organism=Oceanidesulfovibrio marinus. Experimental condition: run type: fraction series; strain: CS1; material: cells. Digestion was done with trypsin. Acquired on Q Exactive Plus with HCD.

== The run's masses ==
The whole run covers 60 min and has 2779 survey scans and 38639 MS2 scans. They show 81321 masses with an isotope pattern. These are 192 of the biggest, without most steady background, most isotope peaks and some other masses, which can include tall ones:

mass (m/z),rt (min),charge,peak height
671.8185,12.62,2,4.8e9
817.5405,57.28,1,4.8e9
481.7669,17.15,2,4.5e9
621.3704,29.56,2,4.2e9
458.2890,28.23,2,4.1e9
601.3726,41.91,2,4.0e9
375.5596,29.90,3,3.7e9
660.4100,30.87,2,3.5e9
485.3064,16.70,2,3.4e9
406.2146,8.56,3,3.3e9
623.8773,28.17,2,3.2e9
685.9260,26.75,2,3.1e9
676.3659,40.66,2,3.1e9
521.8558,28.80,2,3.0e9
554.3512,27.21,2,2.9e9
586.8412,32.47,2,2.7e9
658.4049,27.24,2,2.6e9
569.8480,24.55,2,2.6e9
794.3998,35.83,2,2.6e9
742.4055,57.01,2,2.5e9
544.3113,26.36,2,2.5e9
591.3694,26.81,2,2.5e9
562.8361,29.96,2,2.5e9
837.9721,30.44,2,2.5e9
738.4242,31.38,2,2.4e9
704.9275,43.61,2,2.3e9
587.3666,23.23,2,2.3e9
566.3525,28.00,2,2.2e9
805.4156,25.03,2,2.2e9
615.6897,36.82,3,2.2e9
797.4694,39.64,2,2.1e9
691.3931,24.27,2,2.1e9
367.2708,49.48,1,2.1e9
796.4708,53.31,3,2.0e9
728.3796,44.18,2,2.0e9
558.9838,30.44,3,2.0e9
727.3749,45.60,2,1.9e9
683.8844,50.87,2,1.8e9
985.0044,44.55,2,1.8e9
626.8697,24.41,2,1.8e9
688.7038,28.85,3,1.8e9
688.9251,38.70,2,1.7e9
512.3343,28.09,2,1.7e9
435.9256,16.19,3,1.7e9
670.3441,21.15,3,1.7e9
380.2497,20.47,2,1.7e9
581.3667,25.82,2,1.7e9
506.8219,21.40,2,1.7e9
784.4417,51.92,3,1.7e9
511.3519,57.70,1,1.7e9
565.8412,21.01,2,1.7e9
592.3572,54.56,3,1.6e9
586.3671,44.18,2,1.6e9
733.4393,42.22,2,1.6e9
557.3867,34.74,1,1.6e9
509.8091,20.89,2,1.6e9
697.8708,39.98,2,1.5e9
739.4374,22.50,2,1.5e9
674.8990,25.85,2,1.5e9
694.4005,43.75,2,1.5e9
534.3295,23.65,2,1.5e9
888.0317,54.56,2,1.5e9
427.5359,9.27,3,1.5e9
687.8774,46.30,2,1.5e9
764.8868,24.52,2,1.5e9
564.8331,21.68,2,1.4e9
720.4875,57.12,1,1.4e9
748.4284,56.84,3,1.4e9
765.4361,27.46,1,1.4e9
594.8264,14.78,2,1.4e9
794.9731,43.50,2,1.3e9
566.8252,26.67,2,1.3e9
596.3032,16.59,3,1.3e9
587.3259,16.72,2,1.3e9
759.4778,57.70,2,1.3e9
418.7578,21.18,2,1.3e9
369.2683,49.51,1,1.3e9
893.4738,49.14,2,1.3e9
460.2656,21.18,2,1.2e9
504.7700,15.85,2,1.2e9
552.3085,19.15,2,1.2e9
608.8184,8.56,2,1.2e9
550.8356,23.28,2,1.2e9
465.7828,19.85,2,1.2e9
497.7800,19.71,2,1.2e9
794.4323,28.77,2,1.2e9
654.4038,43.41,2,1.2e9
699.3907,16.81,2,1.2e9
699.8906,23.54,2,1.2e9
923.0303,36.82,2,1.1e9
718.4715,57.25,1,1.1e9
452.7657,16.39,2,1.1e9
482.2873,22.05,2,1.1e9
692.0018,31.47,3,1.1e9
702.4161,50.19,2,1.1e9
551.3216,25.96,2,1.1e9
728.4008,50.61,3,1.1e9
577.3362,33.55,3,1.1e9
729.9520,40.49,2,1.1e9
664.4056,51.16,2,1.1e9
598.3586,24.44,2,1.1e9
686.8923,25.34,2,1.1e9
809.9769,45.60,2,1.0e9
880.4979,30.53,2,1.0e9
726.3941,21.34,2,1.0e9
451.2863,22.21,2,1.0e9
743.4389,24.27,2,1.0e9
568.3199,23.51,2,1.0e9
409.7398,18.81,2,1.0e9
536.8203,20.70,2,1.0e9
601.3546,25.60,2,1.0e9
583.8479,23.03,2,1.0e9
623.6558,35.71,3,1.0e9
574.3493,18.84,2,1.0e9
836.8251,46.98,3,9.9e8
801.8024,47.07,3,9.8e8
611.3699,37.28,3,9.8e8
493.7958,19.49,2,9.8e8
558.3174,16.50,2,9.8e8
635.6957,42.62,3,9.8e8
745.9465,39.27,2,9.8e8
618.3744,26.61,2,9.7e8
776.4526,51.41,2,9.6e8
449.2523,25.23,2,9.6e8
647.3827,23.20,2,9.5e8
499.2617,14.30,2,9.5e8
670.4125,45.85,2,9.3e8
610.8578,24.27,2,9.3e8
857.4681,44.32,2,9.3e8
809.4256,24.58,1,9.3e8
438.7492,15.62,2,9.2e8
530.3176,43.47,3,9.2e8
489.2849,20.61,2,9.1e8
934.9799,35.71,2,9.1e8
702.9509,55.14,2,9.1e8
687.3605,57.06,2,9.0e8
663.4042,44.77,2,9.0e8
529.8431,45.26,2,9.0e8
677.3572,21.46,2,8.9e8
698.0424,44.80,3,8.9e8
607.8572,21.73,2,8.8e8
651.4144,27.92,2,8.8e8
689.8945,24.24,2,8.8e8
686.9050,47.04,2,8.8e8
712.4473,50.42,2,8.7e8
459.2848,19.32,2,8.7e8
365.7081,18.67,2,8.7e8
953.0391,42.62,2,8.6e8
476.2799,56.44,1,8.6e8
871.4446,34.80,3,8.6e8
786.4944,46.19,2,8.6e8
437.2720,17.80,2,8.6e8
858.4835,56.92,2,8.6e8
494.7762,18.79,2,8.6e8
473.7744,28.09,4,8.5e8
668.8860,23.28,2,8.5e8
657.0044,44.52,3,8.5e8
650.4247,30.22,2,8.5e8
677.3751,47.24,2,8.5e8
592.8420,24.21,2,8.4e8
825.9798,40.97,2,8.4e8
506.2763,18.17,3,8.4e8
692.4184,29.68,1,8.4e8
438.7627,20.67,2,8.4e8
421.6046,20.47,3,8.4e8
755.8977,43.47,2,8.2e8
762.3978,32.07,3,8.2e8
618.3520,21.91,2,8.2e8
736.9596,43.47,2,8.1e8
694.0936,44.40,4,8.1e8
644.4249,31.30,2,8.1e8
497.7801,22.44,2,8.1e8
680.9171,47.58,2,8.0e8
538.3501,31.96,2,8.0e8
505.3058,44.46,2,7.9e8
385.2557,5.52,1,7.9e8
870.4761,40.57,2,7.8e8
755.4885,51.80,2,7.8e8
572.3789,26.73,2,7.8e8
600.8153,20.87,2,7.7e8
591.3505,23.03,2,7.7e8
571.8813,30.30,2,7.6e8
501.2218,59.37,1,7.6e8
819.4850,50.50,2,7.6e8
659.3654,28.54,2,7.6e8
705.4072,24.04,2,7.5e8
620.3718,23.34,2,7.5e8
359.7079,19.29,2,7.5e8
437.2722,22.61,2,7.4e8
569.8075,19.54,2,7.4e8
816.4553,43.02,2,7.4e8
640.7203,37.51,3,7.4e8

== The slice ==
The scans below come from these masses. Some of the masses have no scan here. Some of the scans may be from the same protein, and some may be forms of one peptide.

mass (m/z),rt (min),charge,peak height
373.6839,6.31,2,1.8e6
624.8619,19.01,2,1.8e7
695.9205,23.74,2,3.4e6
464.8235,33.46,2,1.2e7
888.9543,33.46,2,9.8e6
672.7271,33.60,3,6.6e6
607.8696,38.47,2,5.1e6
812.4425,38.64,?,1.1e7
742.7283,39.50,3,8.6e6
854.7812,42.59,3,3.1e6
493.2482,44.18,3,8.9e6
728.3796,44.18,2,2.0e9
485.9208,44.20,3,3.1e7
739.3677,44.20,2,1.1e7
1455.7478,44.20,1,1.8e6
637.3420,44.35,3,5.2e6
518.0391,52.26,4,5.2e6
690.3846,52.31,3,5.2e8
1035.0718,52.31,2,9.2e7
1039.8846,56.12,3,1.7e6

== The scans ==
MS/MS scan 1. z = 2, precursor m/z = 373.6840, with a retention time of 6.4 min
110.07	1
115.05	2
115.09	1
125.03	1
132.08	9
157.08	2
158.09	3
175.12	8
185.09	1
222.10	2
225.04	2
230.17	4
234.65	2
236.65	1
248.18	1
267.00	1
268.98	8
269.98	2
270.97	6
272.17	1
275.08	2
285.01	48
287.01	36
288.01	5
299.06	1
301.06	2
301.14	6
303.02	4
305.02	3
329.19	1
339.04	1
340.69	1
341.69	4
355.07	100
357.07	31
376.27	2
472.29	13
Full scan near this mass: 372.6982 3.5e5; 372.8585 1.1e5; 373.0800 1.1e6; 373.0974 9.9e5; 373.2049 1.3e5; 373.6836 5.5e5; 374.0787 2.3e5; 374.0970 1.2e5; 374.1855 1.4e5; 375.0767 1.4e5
Proposed peptides: none found

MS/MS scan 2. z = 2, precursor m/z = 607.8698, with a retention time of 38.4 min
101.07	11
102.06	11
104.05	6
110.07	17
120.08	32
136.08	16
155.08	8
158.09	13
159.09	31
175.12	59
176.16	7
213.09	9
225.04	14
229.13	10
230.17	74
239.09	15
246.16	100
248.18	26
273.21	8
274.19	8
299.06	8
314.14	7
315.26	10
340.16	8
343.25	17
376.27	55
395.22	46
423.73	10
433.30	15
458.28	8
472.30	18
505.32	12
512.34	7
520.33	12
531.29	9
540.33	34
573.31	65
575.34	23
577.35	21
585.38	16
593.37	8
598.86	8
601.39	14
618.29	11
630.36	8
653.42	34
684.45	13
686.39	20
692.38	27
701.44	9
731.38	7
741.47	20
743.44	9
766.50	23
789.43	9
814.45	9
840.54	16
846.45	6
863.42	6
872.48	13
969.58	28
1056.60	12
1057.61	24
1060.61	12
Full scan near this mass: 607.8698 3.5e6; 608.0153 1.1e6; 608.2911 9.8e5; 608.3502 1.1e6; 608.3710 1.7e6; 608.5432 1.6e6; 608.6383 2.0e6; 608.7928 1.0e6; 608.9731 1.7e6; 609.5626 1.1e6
Proposed peptides:
  (+229.16)-LELVGVEAR: 99%
Source protein: Phage holin family protein (DQK91_06565, A0A6P1ZLX7)
Assignments: 175.12 y1, 246.16 y2, 531.29 y5, 630.36 y6, 743.44 y7, 872.48 y8, 343.25 b1, 472.30 b2, 585.38 b3, 684.45 b4, 741.47 b5, 840.54 b6, 969.58 b7, 158.09 y1-NH3, 229.13 y2-NH3, 315.26 a1, 598.86 precursor-H2O++, 102.06 imm. E, 230.17 cleaved tag

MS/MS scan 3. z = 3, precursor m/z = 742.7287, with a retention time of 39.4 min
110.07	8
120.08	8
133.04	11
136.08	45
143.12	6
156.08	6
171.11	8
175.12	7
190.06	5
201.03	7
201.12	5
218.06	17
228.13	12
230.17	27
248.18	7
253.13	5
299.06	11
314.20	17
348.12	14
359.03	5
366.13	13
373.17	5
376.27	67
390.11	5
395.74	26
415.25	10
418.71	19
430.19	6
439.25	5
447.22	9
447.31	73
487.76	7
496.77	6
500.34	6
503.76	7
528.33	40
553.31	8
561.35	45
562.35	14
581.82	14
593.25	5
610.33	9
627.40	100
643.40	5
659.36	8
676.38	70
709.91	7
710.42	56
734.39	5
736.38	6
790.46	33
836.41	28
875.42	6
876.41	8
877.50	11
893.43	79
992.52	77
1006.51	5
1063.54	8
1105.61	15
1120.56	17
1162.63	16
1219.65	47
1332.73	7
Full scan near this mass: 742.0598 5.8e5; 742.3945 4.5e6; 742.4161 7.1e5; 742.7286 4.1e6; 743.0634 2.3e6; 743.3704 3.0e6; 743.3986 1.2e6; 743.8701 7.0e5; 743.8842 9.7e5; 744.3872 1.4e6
Proposed peptides: none found
Some peaks fit a peptide that may have been co-isolated: (+229.16)-GQIVYSDLGGLGC(+57.02)NNAK(+229.16) [z=3] - 376.27 y1, 415.25 b2, 447.31 y2, 528.33 b3, 561.35 y3, 627.40 b4, 790.46 b5, 877.50 b6, 992.52 b7, 1105.61 b8, 1162.63 b9, 1219.65 b10, 1332.73 b11

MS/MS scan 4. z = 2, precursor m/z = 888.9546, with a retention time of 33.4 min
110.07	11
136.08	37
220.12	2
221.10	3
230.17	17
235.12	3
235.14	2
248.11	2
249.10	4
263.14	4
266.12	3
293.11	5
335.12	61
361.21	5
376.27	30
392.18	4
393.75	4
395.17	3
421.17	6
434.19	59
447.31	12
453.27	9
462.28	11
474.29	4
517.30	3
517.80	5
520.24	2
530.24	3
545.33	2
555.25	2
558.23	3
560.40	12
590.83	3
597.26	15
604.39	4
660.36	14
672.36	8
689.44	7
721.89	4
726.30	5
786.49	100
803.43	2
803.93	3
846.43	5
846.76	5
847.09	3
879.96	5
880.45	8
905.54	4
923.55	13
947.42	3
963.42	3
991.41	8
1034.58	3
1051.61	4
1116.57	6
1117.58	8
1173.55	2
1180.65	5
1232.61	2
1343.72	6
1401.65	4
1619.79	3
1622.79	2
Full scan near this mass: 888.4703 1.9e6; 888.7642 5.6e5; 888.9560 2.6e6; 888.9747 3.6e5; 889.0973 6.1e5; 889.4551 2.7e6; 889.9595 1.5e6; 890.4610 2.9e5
Proposed peptides: no peptide assigned

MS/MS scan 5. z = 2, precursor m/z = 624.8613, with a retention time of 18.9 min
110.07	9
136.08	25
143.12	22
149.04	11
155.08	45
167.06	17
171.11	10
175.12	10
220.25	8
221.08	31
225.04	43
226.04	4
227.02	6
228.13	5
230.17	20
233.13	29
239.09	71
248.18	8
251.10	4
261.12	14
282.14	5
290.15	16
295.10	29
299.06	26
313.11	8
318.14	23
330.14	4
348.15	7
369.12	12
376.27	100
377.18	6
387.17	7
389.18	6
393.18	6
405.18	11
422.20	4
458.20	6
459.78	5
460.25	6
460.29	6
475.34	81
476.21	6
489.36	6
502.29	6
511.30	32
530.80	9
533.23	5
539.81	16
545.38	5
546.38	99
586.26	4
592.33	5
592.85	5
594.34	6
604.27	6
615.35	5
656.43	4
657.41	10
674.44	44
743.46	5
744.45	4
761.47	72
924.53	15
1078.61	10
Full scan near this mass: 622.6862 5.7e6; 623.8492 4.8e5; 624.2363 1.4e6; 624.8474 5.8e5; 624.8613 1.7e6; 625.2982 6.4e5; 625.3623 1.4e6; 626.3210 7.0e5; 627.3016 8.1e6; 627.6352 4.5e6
Proposed peptides:
  AVGPYSQAVK(+229.16): 99%
Source protein: RidA family protein (E8L03_07315, A0ABX6NDS1)
Assignments: 376.27 y1, 475.34 y2, 546.38 y3, 674.44 y4, 761.47 y5, 924.53 y6, 511.30 y7++, 1078.61 y8, 539.81 y8++, 171.11 b2, 228.13 b3, 656.43 y4-H2O, 657.41 y4-NH3, 743.46 y5-H2O, 744.45 y5-NH3, 502.29 y7-H2O++, 530.80 y8-H2O++, 143.12 a2, 155.08 internal GP, 233.13 internal PY-CO, 251.10 internal YS, 261.12 internal PY, 318.14 internal GPY, 330.14 internal PYS-H2O, 348.15 internal PYS, 405.18 internal GPYS, 476.21 internal PYSQ, 136.08 imm. Y, 230.17 cleaved tag

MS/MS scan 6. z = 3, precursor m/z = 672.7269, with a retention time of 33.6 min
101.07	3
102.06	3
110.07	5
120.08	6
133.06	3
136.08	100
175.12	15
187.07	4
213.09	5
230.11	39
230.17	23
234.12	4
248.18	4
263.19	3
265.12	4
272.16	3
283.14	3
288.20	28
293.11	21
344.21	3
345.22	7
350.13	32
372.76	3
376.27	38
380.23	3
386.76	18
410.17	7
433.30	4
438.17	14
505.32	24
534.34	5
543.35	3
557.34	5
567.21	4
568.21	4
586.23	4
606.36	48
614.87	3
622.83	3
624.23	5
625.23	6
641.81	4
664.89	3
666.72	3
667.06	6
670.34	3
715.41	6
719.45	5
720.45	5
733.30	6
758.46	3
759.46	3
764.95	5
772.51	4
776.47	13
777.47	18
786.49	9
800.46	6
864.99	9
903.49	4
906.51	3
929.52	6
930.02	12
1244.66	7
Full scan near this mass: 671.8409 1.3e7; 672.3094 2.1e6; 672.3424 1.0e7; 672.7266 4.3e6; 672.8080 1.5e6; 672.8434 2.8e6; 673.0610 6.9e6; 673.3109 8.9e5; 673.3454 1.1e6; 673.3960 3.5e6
Proposed peptides:
  (+229.16)-NAK(+229.16)PPFSQTVAELR: 99%
Source protein: Phage holin family protein (DQK91_06565, A0A6P1ZLX7)
Assignments: 175.12 y1, 288.20 y2, 903.49 y8, 1244.66 y11, 622.83 y11++, 344.21 b1, 772.51 b3, 386.76 b3++, 557.34 b6++, 664.89 b8++, 715.41 b9++, 764.95 b10++, 800.46 b11++, 864.99 b12++, 666.72 precursor-H2O+++, 667.06 precursor-NH3+++, 101.07 imm. Q, 102.06 imm. E, 120.08 imm. F, 230.17 cleaved tag

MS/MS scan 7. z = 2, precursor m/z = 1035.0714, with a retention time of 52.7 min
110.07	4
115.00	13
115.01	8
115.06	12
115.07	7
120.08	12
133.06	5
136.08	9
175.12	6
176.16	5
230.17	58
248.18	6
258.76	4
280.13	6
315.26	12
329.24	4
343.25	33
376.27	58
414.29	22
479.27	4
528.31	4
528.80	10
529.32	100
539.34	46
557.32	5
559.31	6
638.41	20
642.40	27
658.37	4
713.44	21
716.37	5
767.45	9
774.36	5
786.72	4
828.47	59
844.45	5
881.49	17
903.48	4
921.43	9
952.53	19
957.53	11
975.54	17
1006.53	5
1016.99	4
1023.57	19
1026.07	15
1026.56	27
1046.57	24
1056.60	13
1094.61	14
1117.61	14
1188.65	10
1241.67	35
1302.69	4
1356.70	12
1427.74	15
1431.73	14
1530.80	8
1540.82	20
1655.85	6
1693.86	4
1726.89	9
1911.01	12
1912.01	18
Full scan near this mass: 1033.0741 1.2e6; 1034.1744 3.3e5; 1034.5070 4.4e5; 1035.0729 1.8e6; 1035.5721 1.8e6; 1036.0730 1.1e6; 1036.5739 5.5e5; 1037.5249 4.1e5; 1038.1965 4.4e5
Proposed peptides:
  (+229.16)-LADIADFAAANEVYK(+229.16): 99%
Source protein: RidA family protein (E8L03_07315, A0ABX6NDS1)
Assignments: 376.27 y1, 539.34 y2, 638.41 y3, 767.45 y4, 881.49 y5, 952.53 y6, 1023.57 y7, 1094.61 y8, 1241.67 y9, 1356.70 y10, 1427.74 y11, 1540.82 y12, 1655.85 y13, 1726.89 y14, 343.25 b1, 414.29 b2, 529.32 b3, 642.40 b4, 713.44 b5, 828.47 b6, 975.54 b7, 1046.57 b8, 1117.61 b9, 1188.65 b10, 1302.69 b11, 1431.73 b12, 1530.80 b13, 1693.86 b14, 315.26 a1, 1026.07 precursor-H2O++, 1026.56 precursor-NH3++, 120.08 imm. F, 136.08 imm. Y, 230.17 cleaved tag

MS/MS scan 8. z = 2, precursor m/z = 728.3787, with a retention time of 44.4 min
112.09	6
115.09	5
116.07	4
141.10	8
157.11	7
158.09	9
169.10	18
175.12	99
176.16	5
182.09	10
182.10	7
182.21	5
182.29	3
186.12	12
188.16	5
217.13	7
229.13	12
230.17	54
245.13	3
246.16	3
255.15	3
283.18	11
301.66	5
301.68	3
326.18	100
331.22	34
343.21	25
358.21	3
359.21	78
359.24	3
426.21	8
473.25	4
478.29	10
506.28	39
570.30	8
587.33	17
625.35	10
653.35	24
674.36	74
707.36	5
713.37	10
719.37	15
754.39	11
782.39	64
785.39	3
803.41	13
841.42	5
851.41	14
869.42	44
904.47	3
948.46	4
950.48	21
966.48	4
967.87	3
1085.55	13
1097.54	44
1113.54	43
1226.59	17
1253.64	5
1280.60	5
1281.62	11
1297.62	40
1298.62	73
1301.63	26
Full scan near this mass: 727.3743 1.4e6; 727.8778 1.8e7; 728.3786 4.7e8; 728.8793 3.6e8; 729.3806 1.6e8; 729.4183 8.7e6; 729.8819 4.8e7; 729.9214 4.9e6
Proposed peptides:
  (+229.16)-EFFESPFPAR: 99%
Source protein: RidA family protein (E8L03_07315, A0ABX6NDS1)
Assignments: 175.12 y1, 246.16 y2, 343.21 y3, 587.33 y5, 674.36 y6, 803.41 y7, 950.48 y8, 1097.54 y9, 359.21 b1, 506.28 b2, 653.35 b3, 782.39 b4, 869.42 b5, 966.48 b6, 1113.54 b7, 157.11 y1-H2O, 158.09 y1-NH3, 229.13 y2-NH3, 326.18 y3-NH3, 473.25 y4-NH3, 570.30 y5-NH3, 785.39 y7-H2O, 851.41 b5-H2O, 948.46 b6-H2O, 331.22 a1, 478.29 a2, 625.35 a3, 754.39 a4, 841.42 a5, 1085.55 a7, 719.37 precursor-H2O++, 141.10 internal PA-CO, 169.10 internal PA, 217.13 internal PF-CO, 245.13 internal PF, 112.09 imm. R-NH3, 230.17 cleaved tag

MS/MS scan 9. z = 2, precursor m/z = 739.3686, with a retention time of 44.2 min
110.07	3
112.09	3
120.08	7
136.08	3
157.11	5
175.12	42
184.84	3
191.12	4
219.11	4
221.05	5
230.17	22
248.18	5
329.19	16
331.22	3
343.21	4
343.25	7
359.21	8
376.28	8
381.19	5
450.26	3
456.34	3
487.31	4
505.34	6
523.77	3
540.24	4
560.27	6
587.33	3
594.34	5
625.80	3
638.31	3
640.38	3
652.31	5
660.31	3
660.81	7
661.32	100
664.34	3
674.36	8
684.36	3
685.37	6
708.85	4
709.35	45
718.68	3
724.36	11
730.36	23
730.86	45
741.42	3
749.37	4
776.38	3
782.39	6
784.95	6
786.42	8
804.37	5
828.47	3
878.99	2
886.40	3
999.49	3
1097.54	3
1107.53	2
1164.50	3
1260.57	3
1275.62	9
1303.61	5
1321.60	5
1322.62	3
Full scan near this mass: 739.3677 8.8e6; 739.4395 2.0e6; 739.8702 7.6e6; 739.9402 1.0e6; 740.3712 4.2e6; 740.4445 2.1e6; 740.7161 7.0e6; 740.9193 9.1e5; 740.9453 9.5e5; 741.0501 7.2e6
Relative to scan 8, this peptide measures about 21.98 Da heavier. The peaks in common include that scan's b1, y1, y3, y5 and y6. Moved by the same mass: that scan's b4 to 804.37.
Proposed peptides:
  (+229.16)-EFFESPFPAR and a sodium ion in place of a proton (+21.982 Da), position not fixed by the fragments: 90%
Source protein: RidA family protein (E8L03_07315, A0ABX6NDS1)
Assignments: 175.12 y1, 343.21 y3, 587.33 y5, 674.36 y6, 560.27 y9++, 359.21 b1, 804.37 b4, 1303.61 b9, 157.11 y1-H2O, 331.22 a1, 776.38 a4, 1275.62 a9, 730.36 precursor-H2O++, 730.86 precursor-NH3++, 112.09 imm. R-NH3, 120.08 imm. F, 230.17 cleaved tag

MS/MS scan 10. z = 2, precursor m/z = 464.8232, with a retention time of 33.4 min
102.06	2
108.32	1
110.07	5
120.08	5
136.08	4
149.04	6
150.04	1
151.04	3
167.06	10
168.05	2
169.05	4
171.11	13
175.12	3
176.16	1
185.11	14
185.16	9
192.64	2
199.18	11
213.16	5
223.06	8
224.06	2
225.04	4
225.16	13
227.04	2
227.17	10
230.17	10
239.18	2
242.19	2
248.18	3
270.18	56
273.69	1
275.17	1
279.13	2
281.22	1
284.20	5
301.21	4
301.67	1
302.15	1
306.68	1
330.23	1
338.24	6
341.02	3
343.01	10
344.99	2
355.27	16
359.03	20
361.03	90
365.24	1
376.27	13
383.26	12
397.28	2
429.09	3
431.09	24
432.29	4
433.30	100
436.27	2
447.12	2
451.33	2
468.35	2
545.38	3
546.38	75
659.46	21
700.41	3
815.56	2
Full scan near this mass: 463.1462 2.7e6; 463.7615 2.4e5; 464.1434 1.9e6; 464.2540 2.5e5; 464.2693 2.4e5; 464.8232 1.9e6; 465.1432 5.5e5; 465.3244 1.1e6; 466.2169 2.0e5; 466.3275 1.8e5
Proposed peptides:
  LGVILGK(+229.16): 99%
Source protein: CheW-like domain-containing protein (DQK91_12885, A0A6P1ZEH9)
Assignments: 376.27 y1, 433.30 y2, 546.38 y3, 659.46 y4, 330.23 y4++, 815.56 y6, 171.11 b2, 270.18 b3, 383.26 b4, 242.19 a3, 355.27 a4, 185.16 internal VI-CO, 199.18 internal IL-CO, 213.16 internal VI, 227.17 internal IL, 284.20 internal ILG, 230.17 cleaved tag

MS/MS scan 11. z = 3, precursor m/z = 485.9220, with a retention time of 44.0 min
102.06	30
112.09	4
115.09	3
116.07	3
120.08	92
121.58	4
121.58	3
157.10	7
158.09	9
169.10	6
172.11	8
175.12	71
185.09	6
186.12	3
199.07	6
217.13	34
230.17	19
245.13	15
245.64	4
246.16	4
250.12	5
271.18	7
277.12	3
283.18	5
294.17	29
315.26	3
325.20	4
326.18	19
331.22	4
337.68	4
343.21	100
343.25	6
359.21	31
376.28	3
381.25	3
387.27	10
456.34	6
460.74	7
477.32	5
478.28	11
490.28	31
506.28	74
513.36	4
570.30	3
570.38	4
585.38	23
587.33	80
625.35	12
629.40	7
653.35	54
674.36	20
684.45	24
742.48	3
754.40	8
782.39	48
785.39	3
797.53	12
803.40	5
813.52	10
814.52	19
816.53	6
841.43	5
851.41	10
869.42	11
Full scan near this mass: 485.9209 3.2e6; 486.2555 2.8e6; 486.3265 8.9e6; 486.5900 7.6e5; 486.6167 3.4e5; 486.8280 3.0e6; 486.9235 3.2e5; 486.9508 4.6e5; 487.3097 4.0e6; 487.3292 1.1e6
Same neutral mass as scan 8, at another charge and at about the same time. The peaks in common include that scan's b4, b5, y1, y2, y3, y5, y6 and y7.
Proposed peptides:
  (+229.16)-EFFESPFPAR: 99%
Source protein: RidA family protein (E8L03_07315, A0ABX6NDS1)
Assignments: 175.12 y1, 246.16 y2, 343.21 y3, 172.11 y3++, 490.28 y4, 245.64 y4++, 587.33 y5, 294.17 y5++, 674.36 y6, 337.68 y6++, 803.40 y7, 359.21 b1, 506.28 b2, 653.35 b3, 782.39 b4, 869.42 b5, 158.09 y1-NH3, 325.20 y3-H2O, 326.18 y3-NH3, 570.30 y5-NH3, 785.39 y7-H2O, 851.41 b5-H2O, 331.22 a1, 478.28 a2, 625.35 a3, 754.40 a4, 841.43 a5, 157.10 internal SP-CO, 169.10 internal PA, 185.09 internal SP, 217.13 internal PF-CO, 245.13 internal PF, 277.12 internal FE, 102.06 imm. E, 112.09 imm. R-NH3, 120.08 imm. F, 230.17 cleaved tag

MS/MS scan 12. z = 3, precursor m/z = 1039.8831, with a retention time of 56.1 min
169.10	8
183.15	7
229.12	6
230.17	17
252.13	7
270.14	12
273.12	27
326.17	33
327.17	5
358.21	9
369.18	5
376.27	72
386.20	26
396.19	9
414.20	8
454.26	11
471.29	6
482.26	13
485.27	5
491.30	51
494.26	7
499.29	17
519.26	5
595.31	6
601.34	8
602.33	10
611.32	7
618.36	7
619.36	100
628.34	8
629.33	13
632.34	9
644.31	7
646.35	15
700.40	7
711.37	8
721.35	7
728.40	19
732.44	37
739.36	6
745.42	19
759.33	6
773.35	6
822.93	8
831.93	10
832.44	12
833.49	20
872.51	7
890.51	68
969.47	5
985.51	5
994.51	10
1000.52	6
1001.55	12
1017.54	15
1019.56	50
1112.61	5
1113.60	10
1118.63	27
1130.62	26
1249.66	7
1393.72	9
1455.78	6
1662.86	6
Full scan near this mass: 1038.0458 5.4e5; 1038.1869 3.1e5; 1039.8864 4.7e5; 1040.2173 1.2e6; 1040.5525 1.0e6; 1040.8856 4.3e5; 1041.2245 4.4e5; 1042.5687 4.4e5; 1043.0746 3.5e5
Proposed peptides:
  TGNLLFVSGQLPIDPATGSMVEGTIQDK(+229.16): 99%
Source protein: RidA family protein (E8L03_07315, A0ABX6NDS1)
Assignments: 376.27 y1, 491.30 y2, 619.36 y3, 732.44 y4, 833.49 y5, 890.51 y6, 1019.56 y7, 1118.63 y8, 1249.66 y9, 1393.72 y11, 1662.86 y14, 831.93 y14++, 994.51 y17++, 273.12 b3, 386.20 b4, 499.29 b5, 646.35 b6, 745.42 b7, 1017.54 b10, 1130.62 b11, 1455.78 b14, 602.33 y3-NH3, 1001.55 y7-H2O, 822.93 y14-H2O++, 985.51 y17-H2O++, 369.18 b4-NH3, 482.26 b5-NH3, 628.34 b6-H2O, 629.33 b6-NH3, 728.40 b7-NH3, 1000.52 b10-NH3, 1112.61 b11-H2O, 1113.60 b11-NH3, 358.21 a4, 471.29 a5, 618.36 a6, 169.10 internal PA, 229.12 internal ID, 252.13 internal PAT-H2O, 270.14 internal PAT, 326.17 internal PID, 327.17 internal PATG, 414.20 internal PATGS, 494.26 internal PIDPA, 595.31 internal PIDPAT, 230.17 cleaved tag, 832.44 y14++ iso1

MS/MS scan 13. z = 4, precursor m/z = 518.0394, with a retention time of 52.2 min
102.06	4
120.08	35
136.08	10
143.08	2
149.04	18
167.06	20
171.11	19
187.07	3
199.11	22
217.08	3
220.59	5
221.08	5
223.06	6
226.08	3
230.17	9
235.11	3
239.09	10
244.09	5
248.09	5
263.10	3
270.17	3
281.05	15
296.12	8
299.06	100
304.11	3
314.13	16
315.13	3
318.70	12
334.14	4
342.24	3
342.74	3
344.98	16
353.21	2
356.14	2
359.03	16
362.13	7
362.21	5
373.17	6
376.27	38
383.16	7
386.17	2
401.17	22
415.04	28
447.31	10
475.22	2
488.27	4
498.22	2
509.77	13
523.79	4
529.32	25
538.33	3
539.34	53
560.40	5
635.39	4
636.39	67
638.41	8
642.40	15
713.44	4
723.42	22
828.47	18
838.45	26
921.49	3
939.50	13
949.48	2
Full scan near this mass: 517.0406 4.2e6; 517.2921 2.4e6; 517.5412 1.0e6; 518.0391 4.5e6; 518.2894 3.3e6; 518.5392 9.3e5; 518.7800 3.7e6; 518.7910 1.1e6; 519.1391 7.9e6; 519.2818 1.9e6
Same neutral mass as scan 7, in a different charge state and at about the same time. Shared peaks include scan 7's b3, b4, b5, b6, y1, y2 and y3.
Proposed peptides:
  (+229.16)-LADIADFAAANEVYK(+229.16): 99%
Source protein: RidA family protein (E8L03_07315, A0ABX6NDS1)
Assignments: 376.27 y1, 539.34 y2, 270.17 y2++, 638.41 y3, 529.32 b3, 642.40 b4, 713.44 b5, 828.47 b6, 315.13 internal ANE, 334.14 internal ADF, 386.17 internal AANE, 102.06 imm. E, 120.08 imm. F, 136.08 imm. Y, 230.17 cleaved tag

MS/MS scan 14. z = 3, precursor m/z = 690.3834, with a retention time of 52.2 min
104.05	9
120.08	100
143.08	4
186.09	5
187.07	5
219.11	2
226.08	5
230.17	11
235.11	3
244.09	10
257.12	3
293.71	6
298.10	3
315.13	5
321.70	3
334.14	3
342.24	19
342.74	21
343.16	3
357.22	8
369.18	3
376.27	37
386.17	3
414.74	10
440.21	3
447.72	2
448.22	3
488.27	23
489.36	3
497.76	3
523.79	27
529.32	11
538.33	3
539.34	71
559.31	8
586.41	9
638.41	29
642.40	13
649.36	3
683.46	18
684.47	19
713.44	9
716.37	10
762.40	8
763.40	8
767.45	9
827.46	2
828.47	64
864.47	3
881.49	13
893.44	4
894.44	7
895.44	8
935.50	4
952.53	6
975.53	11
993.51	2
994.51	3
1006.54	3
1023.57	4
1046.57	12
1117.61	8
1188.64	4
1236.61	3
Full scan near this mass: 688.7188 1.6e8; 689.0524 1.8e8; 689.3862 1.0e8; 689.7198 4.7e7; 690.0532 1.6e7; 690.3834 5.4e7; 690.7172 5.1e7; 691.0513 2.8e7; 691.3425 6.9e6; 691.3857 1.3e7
The same neutral mass as scan 7, in a different charge state. Recurring here: that scan's b10, y1, y2, y3, y4, y5, y6 and y7.
Proposed peptides:
  (+229.16)-LADIADFAAANEVYK(+229.16): 99%
Source protein: RidA family protein (E8L03_07315, A0ABX6NDS1)
Assignments: 376.27 y1, 539.34 y2, 638.41 y3, 767.45 y4, 881.49 y5, 952.53 y6, 1023.57 y7, 529.32 b3, 642.40 b4, 713.44 b5, 828.47 b6, 975.53 b7, 1046.57 b8, 1117.61 b9, 1188.64 b10, 864.47 y5-NH3, 935.50 y6-NH3, 1006.54 y7-NH3, 762.40 y12-NH3++, 143.08 internal AA, 186.09 internal AN, 187.07 internal AD, 219.11 internal FA, 226.08 internal NE-H2O, 244.09 internal NE, 257.12 internal AAN, 315.13 internal ANE, 334.14 internal ADF, 343.16 internal NEV, 386.17 internal AANE, 120.08 imm. F, 230.17 cleaved tag

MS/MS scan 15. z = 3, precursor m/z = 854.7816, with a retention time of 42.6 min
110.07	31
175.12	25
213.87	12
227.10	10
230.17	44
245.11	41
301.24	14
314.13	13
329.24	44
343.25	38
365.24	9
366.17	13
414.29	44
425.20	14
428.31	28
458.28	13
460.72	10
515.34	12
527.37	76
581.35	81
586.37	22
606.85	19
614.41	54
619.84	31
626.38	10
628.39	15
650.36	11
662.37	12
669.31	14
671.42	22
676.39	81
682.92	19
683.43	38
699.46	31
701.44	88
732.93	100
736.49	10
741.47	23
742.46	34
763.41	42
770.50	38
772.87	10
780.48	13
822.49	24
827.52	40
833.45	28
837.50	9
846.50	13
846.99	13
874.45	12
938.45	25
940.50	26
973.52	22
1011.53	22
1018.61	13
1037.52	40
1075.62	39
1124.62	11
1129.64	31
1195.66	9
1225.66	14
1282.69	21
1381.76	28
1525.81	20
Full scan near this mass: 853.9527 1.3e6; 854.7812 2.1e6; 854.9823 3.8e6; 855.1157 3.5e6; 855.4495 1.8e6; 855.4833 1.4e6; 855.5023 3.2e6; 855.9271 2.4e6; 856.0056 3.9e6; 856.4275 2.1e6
Proposed peptides:
  (+229.16)-YM(+15.99)EPTAVPESHGYLAGIVNLR: 99%
Source protein: CheW-like domain-containing protein (DQK91_12885, A0A6P1ZEH9)
Assignments: 175.12 y1, 671.42 y6, 742.46 y7, 1018.61 y9, 1075.62 y10, 606.85 y11++, 650.36 y12++, 1525.81 y14, 763.41 y14++, 669.31 b3, 938.45 b6, 1037.52 b7, 772.87 b12++, 1195.66 y11-NH3, 1282.69 y12-NH3, 874.45 b6-CH4SO, 973.52 b7-CH4SO, 365.24 a1, 833.45 precursor-CH4SO+++, 314.13 internal PES, 110.07 imm. H, 230.17 cleaved tag
Probably co-isolated: (+229.16)-VVSAIAPFDGHVLR [z=2] - 428.31 b2, 515.34 b3, 581.35 y5, 586.37 b4, 699.46 b5, 770.50 b6, 940.50 y8, 1011.53 y9, 1124.62 y10, 1129.64 b9, 1381.76 y13

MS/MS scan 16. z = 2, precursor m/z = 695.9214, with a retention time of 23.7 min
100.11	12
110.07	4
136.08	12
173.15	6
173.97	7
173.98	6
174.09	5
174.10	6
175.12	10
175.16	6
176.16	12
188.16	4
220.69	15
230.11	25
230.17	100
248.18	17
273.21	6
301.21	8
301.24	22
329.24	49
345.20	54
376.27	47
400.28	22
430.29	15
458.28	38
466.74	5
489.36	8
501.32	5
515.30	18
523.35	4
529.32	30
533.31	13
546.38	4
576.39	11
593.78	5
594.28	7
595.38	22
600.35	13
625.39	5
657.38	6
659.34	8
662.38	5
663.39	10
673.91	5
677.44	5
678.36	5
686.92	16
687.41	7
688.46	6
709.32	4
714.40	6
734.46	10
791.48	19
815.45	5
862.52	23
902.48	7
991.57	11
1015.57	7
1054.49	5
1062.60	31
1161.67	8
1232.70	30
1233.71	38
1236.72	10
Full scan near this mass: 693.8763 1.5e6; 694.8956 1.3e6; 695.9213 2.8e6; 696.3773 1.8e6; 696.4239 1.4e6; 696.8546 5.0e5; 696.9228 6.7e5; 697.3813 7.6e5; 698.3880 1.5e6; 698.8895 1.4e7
Proposed peptides:
  (+229.16)-VAEAGGTSLK(+229.16): 99%
Source protein: RidA family protein (E8L03_07315, A0ABX6NDS1)
Assignments: 376.27 y1, 489.36 y2, 576.39 y3, 677.44 y4, 734.46 y5, 791.48 y6, 862.52 y7, 991.57 y8, 1062.60 y9, 329.24 b1, 400.28 b2, 529.32 b3, 600.35 b4, 657.38 b5, 714.40 b6, 815.45 b7, 902.48 b8, 1015.57 b9, 301.24 a1, 501.32 a3, 686.92 precursor-H2O++, 687.41 precursor-NH3++, 230.17 cleaved tag

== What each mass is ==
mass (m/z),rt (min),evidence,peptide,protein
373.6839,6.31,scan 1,no label,-
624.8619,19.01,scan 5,AVGPYSQAVK(+229.16),RidA family protein (A0ABX6NDS1)
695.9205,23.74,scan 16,(+229.16)-VAEAGGTSLK(+229.16),RidA family protein (A0ABX6NDS1)
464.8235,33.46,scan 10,LGVILGK(+229.16),CheW-like domain-containing protein (A0A6P1ZEH9)
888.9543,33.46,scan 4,no label,-
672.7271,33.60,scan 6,(+229.16)-NAK(+229.16)PPFSQTVAELR,Phage holin family protein (A0A6P1ZLX7)
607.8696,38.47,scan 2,(+229.16)-LELVGVEAR,Phage holin family protein (A0A6P1ZLX7)
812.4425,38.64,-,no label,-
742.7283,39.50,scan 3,no label,-
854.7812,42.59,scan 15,(+229.16)-YM(+15.99)EPTAVPESHGYLAGIVNLR,CheW-like domain-containing protein (A0A6P1ZEH9)
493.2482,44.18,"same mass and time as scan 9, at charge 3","(+229.16)-EFFESPFPAR and a sodium ion in place of a proton (+21.982 Da), position not fixed by the fragments",RidA family protein (A0ABX6NDS1)
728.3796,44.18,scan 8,(+229.16)-EFFESPFPAR,RidA family protein (A0ABX6NDS1)
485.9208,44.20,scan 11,(+229.16)-EFFESPFPAR,RidA family protein (A0ABX6NDS1)
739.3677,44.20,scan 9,(+229.16)-EFFESPFPAR with a sodium ion in place of a proton (+21.982 Da); the site is not settled,RidA family protein (A0ABX6NDS1)
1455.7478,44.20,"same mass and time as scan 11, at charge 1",(+229.16)-EFFESPFPAR,RidA family protein (A0ABX6NDS1)
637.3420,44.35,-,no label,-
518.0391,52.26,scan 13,(+229.16)-LADIADFAAANEVYK(+229.16),RidA family protein (A0ABX6NDS1)
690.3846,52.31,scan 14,(+229.16)-LADIADFAAANEVYK(+229.16),RidA family protein (A0ABX6NDS1)
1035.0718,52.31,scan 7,(+229.16)-LADIADFAAANEVYK(+229.16),RidA family protein (A0ABX6NDS1)
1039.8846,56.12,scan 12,TGNLLFVSGQLPIDPATGSMVEGTIQDK(+229.16),RidA family protein (A0ABX6NDS1)

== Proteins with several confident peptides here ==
- Scans 2 and 6: 2 peptides of Phage holin family protein (DQK91_06565, A0A6P1ZLX7). These scans cover residues 34-42 and 110-123 of its 129 residues.
- Scans 5, 7, 8, 9, 11, 12, 13, 14 and 16: 5 peptides of RidA family protein (E8L03_07315, A0ABX6NDS1). These scans cover residues 14-51, 62-71 and 80-104 of its 128 residues.
- Scans 10 and 15: 2 peptides of CheW-like domain-containing protein (DQK91_12885, A0A6P1ZEH9). These scans cover residues 171-191 and 200-206 of its 301 residues.